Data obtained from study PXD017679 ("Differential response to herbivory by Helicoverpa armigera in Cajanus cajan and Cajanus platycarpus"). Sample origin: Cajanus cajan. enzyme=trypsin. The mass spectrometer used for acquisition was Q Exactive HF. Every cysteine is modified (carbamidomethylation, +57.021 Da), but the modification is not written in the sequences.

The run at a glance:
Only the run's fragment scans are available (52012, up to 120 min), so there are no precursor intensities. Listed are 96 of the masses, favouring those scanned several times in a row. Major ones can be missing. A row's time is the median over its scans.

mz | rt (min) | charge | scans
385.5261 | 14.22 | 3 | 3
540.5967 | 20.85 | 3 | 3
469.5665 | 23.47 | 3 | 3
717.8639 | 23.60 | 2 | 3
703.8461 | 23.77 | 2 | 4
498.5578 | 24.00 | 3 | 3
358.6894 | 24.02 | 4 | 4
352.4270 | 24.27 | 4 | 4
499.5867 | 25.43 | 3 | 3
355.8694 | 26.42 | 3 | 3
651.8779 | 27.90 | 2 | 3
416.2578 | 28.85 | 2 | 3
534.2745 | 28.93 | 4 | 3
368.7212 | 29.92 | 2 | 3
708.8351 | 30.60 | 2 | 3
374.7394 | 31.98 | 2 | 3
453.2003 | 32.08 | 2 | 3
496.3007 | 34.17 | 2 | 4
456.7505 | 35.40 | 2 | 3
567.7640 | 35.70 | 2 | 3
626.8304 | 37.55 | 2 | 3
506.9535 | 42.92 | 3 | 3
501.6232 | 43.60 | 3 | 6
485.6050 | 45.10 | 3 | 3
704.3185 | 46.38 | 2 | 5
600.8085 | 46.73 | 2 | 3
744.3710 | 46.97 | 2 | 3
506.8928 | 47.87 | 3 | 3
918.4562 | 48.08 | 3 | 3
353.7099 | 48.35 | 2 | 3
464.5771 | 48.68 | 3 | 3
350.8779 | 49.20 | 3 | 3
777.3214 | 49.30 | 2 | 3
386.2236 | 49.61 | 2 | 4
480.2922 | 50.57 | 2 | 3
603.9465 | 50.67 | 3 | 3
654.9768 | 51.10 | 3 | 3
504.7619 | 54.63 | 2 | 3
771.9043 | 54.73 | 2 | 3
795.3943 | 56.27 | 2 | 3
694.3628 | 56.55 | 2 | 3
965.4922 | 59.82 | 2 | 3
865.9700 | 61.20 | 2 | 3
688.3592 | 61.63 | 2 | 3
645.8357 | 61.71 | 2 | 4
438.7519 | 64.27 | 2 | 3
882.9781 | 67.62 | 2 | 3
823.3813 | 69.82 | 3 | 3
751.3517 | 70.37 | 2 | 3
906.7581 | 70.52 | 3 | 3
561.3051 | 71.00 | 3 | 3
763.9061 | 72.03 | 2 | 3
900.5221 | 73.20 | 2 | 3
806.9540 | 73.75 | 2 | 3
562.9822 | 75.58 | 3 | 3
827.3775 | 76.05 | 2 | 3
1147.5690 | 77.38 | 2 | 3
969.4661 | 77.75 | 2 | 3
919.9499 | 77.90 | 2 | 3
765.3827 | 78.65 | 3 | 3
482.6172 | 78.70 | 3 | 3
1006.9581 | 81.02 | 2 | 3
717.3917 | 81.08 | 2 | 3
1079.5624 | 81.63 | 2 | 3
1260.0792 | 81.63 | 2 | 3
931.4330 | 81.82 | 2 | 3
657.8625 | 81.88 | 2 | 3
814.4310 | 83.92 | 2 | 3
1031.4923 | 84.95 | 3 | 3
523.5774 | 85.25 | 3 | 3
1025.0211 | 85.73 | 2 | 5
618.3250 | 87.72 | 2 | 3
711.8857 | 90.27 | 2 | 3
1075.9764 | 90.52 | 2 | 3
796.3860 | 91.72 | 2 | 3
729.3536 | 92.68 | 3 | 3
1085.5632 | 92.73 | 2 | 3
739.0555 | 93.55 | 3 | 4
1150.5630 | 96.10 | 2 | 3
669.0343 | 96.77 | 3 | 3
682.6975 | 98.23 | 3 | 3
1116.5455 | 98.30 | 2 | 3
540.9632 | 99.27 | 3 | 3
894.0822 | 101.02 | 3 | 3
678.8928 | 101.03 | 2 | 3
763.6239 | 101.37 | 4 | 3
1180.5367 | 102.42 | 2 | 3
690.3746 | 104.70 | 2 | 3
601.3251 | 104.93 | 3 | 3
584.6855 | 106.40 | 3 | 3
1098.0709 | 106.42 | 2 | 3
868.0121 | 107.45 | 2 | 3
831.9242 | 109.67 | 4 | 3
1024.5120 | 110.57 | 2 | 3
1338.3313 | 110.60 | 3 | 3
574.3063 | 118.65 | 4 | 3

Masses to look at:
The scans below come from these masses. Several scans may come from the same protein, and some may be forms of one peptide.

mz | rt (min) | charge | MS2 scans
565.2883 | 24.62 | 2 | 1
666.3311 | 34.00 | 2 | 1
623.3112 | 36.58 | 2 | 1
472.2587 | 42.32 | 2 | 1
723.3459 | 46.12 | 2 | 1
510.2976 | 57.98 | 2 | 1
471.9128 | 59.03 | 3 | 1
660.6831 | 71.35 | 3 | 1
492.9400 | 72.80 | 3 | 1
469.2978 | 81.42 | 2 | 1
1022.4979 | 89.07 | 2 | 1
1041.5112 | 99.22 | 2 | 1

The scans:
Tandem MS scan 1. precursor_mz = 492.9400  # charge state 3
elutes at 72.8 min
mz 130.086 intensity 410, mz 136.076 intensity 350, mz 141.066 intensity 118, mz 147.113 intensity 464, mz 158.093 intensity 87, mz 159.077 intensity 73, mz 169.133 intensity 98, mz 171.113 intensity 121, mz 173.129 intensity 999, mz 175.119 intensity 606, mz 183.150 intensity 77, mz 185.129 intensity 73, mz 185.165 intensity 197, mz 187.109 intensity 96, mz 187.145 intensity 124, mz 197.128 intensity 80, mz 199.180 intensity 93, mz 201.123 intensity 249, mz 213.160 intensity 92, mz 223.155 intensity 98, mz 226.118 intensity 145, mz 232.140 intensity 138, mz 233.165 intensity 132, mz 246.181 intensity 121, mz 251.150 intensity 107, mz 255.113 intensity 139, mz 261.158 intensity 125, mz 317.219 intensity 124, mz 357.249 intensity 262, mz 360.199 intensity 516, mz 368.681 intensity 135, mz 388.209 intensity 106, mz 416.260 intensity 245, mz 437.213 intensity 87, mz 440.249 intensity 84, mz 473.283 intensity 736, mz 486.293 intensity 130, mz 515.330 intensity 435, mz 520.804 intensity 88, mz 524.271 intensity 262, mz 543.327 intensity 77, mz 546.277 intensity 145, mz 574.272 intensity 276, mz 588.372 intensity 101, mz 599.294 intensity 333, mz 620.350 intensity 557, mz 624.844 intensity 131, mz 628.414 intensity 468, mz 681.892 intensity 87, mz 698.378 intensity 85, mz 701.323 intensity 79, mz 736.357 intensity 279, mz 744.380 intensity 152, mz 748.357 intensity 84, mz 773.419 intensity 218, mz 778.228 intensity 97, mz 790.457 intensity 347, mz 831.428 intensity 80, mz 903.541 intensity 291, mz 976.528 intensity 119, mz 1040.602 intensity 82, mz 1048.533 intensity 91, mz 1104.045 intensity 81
Ranked matches: {"ADLHHLGLFLQGR": "99%"}
From: Protein argonaute (KK1_016195, A0A151T3S6)
Identified fragments:
  158.093 y1-NH3
  159.077 a2
  175.119 y1
  232.140 y2
  360.199 y3
  388.209 internal-LHH
  437.213 b4
  473.283 y4
  520.804 y9(2+)
  546.277 a5
  574.272 b5
  620.350 y5
  744.380 b7
  790.457 y7
  903.541 y8
  1040.602 y9

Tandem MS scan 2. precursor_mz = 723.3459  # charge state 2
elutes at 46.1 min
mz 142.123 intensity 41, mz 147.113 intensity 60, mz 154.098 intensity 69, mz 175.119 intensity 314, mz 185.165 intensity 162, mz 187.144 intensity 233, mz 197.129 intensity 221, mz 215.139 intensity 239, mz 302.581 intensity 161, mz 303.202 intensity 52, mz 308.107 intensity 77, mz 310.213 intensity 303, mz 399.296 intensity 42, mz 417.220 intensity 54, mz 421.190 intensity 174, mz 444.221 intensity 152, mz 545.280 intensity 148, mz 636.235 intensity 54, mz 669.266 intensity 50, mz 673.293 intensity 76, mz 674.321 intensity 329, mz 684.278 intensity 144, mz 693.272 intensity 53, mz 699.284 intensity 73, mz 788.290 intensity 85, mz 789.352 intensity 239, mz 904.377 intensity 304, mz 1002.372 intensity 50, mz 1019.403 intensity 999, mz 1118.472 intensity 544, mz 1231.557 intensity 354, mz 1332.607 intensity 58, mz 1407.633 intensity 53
Ranked matches: {"ITLVDDDEGAGGQR": "99%"}
From: Protein argonaute (KK1_016195, A0A151T3S6)
Identified fragments:
  175.119 y1
  187.144 a2
  197.129 b2-H2O
  215.139 b2
  310.213 b3-H2O
  417.220 y4
  545.280 y6
  674.321 y7
  789.352 y8
  904.377 y9
  1002.372 y10-NH3
  1019.403 y10
  1118.472 y11
  1231.557 y12
  1332.607 y13

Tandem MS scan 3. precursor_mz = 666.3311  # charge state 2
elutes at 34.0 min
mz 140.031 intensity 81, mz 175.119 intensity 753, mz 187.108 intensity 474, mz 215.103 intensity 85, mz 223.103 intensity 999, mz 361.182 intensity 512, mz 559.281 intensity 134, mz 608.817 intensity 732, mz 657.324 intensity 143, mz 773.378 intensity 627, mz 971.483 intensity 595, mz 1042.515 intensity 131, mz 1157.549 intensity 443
Ranked matches: {"DVSTRPLSDADR": "99%"}
From: Protein argonaute (KK1_016195, A0A151T3S6)
Identified fragments:
  175.119 y1
  187.108 a2
  215.103 b2
  361.182 y3
  559.281 b5
  608.817 y11(2+)
  657.324 prec-H2O(2+)
  773.378 y7
  971.483 b9
  1042.515 b10
  1157.549 b11

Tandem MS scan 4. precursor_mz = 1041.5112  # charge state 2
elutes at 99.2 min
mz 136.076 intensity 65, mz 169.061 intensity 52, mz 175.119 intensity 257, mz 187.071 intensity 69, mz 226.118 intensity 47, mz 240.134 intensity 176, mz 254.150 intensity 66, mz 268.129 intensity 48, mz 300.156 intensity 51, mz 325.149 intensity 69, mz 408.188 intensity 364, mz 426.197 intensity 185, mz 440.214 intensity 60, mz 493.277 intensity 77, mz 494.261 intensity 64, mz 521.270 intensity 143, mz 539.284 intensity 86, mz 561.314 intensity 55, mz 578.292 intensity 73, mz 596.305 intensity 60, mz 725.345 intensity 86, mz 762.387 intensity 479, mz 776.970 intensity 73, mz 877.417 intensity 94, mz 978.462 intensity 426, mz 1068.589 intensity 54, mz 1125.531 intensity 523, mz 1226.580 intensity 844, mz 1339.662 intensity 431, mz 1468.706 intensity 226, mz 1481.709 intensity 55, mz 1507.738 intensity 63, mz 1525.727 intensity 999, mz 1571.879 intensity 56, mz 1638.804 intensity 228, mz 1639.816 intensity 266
Ranked matches: {"EGVGTLGELTFTDNSSWIR": "99%"}
From: Calmodulin-binding protein 60 B (KK1_003710, A0A151SRJ7)
Identified fragments:
  169.061 b2-H2O
  175.119 y1
  187.071 b2
  268.129 b3-H2O
  300.156 internal-LGE
  325.149 b4-H2O
  426.197 b5-H2O
  539.284 b6-H2O
  561.314 y4
  596.305 b7-H2O
  725.345 b8-H2O
  762.387 y6
  877.417 y7
  978.462 y8
  1125.531 y9
  1226.580 y10
  1339.662 y11
  1468.706 y12
  1525.727 y13
  1638.804 y14
  1639.816 y14 iso1

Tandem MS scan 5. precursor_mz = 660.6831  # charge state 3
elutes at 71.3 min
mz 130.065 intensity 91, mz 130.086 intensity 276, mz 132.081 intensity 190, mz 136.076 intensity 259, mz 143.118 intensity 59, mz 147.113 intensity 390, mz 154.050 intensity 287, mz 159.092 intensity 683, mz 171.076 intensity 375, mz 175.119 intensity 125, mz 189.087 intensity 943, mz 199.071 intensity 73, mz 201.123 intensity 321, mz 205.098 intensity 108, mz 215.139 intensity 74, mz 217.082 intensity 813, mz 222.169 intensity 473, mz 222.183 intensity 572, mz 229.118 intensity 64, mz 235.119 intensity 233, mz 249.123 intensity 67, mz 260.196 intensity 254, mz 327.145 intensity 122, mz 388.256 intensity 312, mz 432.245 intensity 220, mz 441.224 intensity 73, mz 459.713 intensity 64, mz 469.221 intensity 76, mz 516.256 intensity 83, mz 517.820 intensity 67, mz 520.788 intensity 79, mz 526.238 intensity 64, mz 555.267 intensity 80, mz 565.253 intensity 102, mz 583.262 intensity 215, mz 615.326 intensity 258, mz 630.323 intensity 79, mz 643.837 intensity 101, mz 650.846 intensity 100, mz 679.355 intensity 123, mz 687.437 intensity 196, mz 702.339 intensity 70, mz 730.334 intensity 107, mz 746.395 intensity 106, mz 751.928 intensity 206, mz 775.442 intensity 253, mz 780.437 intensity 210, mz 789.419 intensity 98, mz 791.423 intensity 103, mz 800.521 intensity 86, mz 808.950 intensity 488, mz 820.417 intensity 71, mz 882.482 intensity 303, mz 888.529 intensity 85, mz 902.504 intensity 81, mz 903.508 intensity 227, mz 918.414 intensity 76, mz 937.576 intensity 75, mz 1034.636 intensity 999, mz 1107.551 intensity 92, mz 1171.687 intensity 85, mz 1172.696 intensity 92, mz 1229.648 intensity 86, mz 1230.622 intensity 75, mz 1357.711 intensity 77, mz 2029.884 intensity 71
Ranked matches: {"SEFGGPSFHPHITVVGAIK": "99%"}
From: Cyclic phosphodiesterase (KK1_040688, A0A151R6H7)
Identified fragments:
  130.086 y1-NH3
  147.113 y1
  189.087 a2
  199.071 b2-H2O
  201.123 internal-TV
  205.098 internal-FG
  215.139 internal-IT
  217.082 b2
  235.119 internal-HP
  260.196 y2
  388.256 y4
  469.221 internal-PSFH
  517.820 y10(2+)
  687.437 y7
  751.928 y14(2+)
  780.437 y15(2+)
  800.521 y8
  808.950 y16(2+)
  882.482 y17(2+)
  937.576 y9
  1034.636 y10
  1171.687 y11
  1172.696 y11 iso1

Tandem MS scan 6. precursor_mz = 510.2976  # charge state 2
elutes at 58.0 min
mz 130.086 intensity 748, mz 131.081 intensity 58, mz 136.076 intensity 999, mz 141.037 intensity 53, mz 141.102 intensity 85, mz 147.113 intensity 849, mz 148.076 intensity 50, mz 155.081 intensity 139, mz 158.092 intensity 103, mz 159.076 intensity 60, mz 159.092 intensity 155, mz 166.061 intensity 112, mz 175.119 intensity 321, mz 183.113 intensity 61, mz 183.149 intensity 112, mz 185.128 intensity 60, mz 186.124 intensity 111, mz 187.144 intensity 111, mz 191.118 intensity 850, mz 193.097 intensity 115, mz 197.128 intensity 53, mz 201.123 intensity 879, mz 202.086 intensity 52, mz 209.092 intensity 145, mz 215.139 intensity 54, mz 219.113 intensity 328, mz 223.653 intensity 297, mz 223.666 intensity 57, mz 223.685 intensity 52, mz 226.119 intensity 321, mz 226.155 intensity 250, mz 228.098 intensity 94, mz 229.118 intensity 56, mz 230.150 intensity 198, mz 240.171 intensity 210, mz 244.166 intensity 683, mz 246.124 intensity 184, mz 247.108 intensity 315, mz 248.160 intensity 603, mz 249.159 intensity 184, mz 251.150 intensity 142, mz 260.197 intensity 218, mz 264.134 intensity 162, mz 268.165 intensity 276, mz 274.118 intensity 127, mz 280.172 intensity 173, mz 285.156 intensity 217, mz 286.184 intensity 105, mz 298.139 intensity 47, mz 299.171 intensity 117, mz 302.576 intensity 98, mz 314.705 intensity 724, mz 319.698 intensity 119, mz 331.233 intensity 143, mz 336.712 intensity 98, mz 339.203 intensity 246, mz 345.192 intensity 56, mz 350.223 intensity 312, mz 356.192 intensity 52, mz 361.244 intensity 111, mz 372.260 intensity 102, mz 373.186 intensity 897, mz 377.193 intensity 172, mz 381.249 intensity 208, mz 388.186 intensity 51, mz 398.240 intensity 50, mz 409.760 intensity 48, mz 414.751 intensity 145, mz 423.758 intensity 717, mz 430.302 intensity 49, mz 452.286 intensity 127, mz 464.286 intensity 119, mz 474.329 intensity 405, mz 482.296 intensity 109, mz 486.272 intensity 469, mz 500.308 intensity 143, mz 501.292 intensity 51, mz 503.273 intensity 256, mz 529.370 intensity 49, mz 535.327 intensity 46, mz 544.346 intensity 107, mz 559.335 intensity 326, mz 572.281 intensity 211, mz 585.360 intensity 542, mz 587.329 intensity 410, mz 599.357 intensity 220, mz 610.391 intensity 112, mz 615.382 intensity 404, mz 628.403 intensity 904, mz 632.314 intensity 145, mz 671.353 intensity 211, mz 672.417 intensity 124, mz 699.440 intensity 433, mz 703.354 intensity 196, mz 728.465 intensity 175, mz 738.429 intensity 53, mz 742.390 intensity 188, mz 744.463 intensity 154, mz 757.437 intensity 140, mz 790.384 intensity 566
Ranked matches: {"QYLANVALK": "99%"}
From: Protein argonaute (KK1_016195, A0A151T3S6)
Identified fragments:
  130.086 y1-NH3
  136.076 Y immonium
  147.113 y1
  260.197 y2
  264.134 a2
  274.118 b2-H2O
  331.233 y3
  388.186 b3-NH3
  430.302 y4
  501.292 prec-H2O(2+)
  544.346 y5
  572.281 b5-H2O
  615.382 y6
  671.353 b6-H2O
  728.465 y7
  742.390 b7-H2O

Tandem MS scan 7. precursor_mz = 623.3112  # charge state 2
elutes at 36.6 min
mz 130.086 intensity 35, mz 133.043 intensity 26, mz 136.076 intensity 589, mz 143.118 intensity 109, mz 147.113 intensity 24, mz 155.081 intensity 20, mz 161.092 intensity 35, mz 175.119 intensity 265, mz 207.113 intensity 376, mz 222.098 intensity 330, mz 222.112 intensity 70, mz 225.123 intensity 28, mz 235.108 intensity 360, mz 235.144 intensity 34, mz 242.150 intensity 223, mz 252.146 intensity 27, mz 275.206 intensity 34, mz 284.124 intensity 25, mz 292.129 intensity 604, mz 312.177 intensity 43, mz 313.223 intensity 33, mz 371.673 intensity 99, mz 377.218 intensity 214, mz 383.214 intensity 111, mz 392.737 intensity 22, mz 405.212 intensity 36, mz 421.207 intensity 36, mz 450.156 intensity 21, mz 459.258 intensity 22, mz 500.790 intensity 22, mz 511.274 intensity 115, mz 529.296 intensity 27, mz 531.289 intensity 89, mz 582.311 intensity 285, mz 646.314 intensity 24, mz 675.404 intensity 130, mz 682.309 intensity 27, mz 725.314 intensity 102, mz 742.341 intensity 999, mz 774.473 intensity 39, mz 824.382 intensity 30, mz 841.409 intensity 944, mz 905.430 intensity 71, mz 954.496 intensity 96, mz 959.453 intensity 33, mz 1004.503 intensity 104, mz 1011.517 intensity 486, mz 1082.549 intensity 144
Ranked matches: {"YAGLVCAQAHR": "99%"}
From: Protein argonaute (KK1_016195, A0A151T3S6)
Identified fragments:
  133.043 C(cam) immonium
  136.076 Y immonium
  175.119 y1
  207.113 a2
  235.108 b2
  242.150 internal-AGL
  292.129 b3
  312.177 y2
  371.673 y6(2+)
  377.218 a4
  383.214 y3
  405.212 b4
  421.207 y7(2+)
  511.274 y4
  582.311 y5
  725.314 y6-NH3
  742.341 y6
  824.382 y7-NH3
  841.409 y7
  954.496 y8
  1011.517 y9
  1082.549 y10

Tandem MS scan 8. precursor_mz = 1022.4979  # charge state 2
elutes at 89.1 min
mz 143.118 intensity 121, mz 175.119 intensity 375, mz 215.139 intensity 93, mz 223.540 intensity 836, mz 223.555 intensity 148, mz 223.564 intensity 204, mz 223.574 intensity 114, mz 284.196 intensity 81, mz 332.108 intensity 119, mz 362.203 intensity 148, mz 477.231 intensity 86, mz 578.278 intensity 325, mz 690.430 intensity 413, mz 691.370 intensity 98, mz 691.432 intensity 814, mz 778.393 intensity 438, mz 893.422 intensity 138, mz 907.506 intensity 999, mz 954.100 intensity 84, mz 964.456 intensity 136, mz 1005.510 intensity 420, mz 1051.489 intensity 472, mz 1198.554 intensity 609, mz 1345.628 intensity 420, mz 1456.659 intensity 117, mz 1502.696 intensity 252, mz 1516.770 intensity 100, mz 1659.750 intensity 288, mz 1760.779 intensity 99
Ranked matches: {"GLITGEQFFSADSLTDSQK": "99%"}
From: Calmodulin-binding protein 60 B (KK1_003710, A0A151SRJ7)
Identified fragments:
  143.118 a2
  215.139 internal-IT
  284.196 b3
  362.203 y3
  477.231 y4
  578.278 y5
  691.370 y6
  778.393 y7
  893.422 y8
  964.456 y9
  1051.489 y10
  1198.554 y11
  1345.628 y12
  1456.659 y13-NH3
  1659.750 y15
  1760.779 y16

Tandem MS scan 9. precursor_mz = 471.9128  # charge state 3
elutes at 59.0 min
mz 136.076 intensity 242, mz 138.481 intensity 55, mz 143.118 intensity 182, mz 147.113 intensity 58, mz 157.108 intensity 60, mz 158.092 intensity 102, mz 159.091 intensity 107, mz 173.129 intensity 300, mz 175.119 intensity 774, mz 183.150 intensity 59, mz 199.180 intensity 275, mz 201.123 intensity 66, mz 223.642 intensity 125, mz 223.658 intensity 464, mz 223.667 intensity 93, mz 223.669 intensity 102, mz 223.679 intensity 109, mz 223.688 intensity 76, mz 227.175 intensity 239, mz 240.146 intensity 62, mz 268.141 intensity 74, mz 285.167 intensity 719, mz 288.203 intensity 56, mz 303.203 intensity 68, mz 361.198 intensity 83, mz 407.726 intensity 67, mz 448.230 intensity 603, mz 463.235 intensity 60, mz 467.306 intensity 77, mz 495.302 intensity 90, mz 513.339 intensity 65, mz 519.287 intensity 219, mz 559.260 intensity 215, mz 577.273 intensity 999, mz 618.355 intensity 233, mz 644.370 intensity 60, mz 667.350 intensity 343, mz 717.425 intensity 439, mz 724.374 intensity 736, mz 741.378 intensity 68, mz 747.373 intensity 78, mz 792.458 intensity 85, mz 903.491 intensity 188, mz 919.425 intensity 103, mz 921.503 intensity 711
Ranked matches: {"RQPLGDGLESWR": "99%"}
From: Protein argonaute (KK1_016195, A0A151T3S6)
Identified fragments:
  157.108 y1-H2O
  158.092 y1-NH3
  159.091 W immonium
  175.119 y1
  268.141 b2-NH3
  285.167 b2
  361.198 y2
  448.230 y3
  467.306 a4
  495.302 b4
  559.260 y4-H2O
  577.273 y4
  667.350 b6
  724.374 b7
  747.373 y6
  919.425 y8

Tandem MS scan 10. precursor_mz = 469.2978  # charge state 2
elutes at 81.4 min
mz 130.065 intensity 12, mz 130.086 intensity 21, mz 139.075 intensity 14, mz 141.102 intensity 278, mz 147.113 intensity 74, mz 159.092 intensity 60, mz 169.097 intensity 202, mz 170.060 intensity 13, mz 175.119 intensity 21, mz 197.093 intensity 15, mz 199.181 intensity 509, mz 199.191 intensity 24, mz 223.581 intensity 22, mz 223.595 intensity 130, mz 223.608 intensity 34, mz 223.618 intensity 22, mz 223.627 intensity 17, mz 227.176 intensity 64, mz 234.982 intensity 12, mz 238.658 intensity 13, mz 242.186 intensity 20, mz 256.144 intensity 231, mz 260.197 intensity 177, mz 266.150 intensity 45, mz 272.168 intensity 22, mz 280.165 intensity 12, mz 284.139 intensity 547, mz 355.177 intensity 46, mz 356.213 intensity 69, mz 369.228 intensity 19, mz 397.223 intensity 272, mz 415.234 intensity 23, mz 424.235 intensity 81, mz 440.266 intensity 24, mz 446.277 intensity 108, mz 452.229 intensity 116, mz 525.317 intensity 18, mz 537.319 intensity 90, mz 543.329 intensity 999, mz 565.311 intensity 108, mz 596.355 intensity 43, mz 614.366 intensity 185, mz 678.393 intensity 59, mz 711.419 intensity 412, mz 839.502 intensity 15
Ranked matches: {"ILPAPWLK": "99%"}
From: Protein argonaute (KK1_016195, A0A151T3S6)
Identified fragments:
  130.086 y1-NH3
  141.102 internal-PA-CO
  147.113 y1
  159.092 W immonium
  169.097 internal-PA
  199.181 a2
  227.176 b2
  242.186 y2-H2O
  256.144 internal-PW-CO
  260.197 y2
  266.150 internal-PAP
  272.168 y4(2+)
  284.139 internal-PW
  355.177 internal-APW
  356.213 y6(2+)
  397.223 internal-PWL
  446.277 y3
  452.229 internal-PAPW
  525.317 y4-H2O
  543.329 y4
  565.311 internal-PAPWL
  614.366 y5
  678.393 b6
  711.419 y6

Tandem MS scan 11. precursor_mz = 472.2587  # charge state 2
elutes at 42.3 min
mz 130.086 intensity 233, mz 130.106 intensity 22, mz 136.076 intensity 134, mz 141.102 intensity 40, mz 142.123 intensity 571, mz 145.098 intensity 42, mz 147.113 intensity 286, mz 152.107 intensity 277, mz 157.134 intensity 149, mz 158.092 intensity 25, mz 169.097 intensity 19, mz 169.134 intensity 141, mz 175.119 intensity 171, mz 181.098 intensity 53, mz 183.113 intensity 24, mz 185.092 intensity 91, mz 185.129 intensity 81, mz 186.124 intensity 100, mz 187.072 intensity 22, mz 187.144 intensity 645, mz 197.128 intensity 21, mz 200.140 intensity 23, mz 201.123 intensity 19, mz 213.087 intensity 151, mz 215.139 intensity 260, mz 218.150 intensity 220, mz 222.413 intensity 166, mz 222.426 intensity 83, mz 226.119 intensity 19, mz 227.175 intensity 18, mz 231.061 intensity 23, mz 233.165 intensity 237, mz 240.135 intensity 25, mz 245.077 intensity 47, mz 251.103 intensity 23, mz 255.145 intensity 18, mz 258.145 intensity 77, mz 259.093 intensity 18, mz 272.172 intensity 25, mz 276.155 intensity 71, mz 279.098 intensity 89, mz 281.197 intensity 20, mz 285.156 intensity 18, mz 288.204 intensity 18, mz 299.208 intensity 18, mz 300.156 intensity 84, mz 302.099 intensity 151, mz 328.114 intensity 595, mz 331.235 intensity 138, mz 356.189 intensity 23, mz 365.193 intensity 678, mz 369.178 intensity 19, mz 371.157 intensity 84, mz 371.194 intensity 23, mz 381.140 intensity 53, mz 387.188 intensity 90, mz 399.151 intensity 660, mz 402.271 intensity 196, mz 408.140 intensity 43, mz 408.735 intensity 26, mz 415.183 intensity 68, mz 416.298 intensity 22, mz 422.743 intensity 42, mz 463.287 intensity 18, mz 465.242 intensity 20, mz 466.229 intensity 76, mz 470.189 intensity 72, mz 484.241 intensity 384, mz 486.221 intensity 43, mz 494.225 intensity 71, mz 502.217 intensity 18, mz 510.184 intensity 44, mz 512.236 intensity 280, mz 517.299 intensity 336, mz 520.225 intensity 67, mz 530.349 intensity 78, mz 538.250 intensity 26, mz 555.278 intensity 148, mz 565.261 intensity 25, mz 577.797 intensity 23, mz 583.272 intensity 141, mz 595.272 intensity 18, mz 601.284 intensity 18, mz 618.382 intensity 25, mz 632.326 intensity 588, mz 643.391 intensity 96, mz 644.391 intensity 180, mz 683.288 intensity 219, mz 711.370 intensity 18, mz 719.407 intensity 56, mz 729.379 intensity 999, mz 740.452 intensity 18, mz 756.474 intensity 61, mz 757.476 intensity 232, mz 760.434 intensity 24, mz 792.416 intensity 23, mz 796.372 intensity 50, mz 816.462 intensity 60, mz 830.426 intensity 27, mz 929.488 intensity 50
Ranked matches: {"LTPDDALAK": "99%"}
From: Cyclic phosphodiesterase (KK1_040688, A0A151R6H7)
Identified fragments:
  130.086 y1-NH3
  147.113 y1
  187.144 a2
  197.128 b2-H2O
  200.140 y2-H2O
  201.123 y2-NH3
  215.139 b2
  218.150 y2
  300.156 internal-DAL
  302.099 internal-DDA
  328.114 internal-PDD
  331.235 y3
  356.189 y7-H2O(2+)
  365.193 y7(2+)
  371.194 internal-DALA
  399.151 internal-PDDA
  402.271 y4
  415.183 internal-DDAL
  512.236 internal-PDDAL
  517.299 y5
  583.272 internal-PDDALA
  595.272 b6-H2O
  632.326 y6
  711.370 y7-H2O
  729.379 y7
  830.426 y8

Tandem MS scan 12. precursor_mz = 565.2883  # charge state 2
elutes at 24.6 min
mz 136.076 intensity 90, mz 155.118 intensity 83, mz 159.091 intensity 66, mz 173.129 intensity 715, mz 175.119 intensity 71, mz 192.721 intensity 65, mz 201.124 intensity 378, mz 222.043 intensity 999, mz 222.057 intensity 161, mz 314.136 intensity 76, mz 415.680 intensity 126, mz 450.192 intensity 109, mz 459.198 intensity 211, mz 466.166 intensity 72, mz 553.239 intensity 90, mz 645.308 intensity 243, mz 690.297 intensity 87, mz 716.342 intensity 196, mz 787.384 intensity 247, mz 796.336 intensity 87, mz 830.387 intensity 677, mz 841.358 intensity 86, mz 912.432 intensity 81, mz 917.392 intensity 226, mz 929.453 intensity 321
Ranked matches: {"SLVNANQNNR": "95%"}
From: Calmodulin-binding protein 60 B (KK1_003710, A0A151SRJ7)
Identified fragments:
  173.129 a2
  175.119 y1
  201.124 b2
  645.308 y5
  716.342 y6
  830.387 y7
  912.432 y8-NH3
  929.453 y8

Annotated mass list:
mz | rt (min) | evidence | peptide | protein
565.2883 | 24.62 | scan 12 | SLVNANQNNR | Calmodulin-binding protein 60 B (A0A151SRJ7)
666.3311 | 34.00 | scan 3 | DVSTRPLSDADR | Protein argonaute (A0A151T3S6)
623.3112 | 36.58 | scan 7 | YAGLVCAQAHR | Protein argonaute (A0A151T3S6)
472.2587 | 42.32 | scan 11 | LTPDDALAK | Cyclic phosphodiesterase (A0A151R6H7)
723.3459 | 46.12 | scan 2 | ITLVDDDEGAGGQR | Protein argonaute (A0A151T3S6)
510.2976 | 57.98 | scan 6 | QYLANVALK | Protein argonaute (A0A151T3S6)
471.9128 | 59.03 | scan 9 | RQPLGDGLESWR | Protein argonaute (A0A151T3S6)
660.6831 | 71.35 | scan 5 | SEFGGPSFHPHITVVGAIK | Cyclic phosphodiesterase (A0A151R6H7)
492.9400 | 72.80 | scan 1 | ADLHHLGLFLQGR | Protein argonaute (A0A151T3S6)
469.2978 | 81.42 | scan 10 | ILPAPWLK | Protein argonaute (A0A151T3S6)
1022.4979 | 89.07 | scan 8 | GLITGEQFFSADSLTDSQK | Calmodulin-binding protein 60 B (A0A151SRJ7)
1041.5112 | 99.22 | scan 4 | EGVGTLGELTFTDNSSWIR | Calmodulin-binding protein 60 B (A0A151SRJ7)

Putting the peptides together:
- Scans 1, 2, 3, 6, 7, 9 and 10: 7 peptides of Protein argonaute (KK1_016195, A0A151T3S6). These scans cover residues 272-285, 300-312, 351-362, 403-414, 568-575, 720-728 and 791-801 of its 1054 residues.
- Scans 4, 8 and 12: 3 peptides of Calmodulin-binding protein 60 B (KK1_003710, A0A151SRJ7). These scans cover residues 188-206, 346-364 and 388-397 of its 636 residues.
- Scans 5 and 11: 2 peptides of Cyclic phosphodiesterase (KK1_040688, A0A151R6H7). These scans cover residues 30-57 of its 180 residues.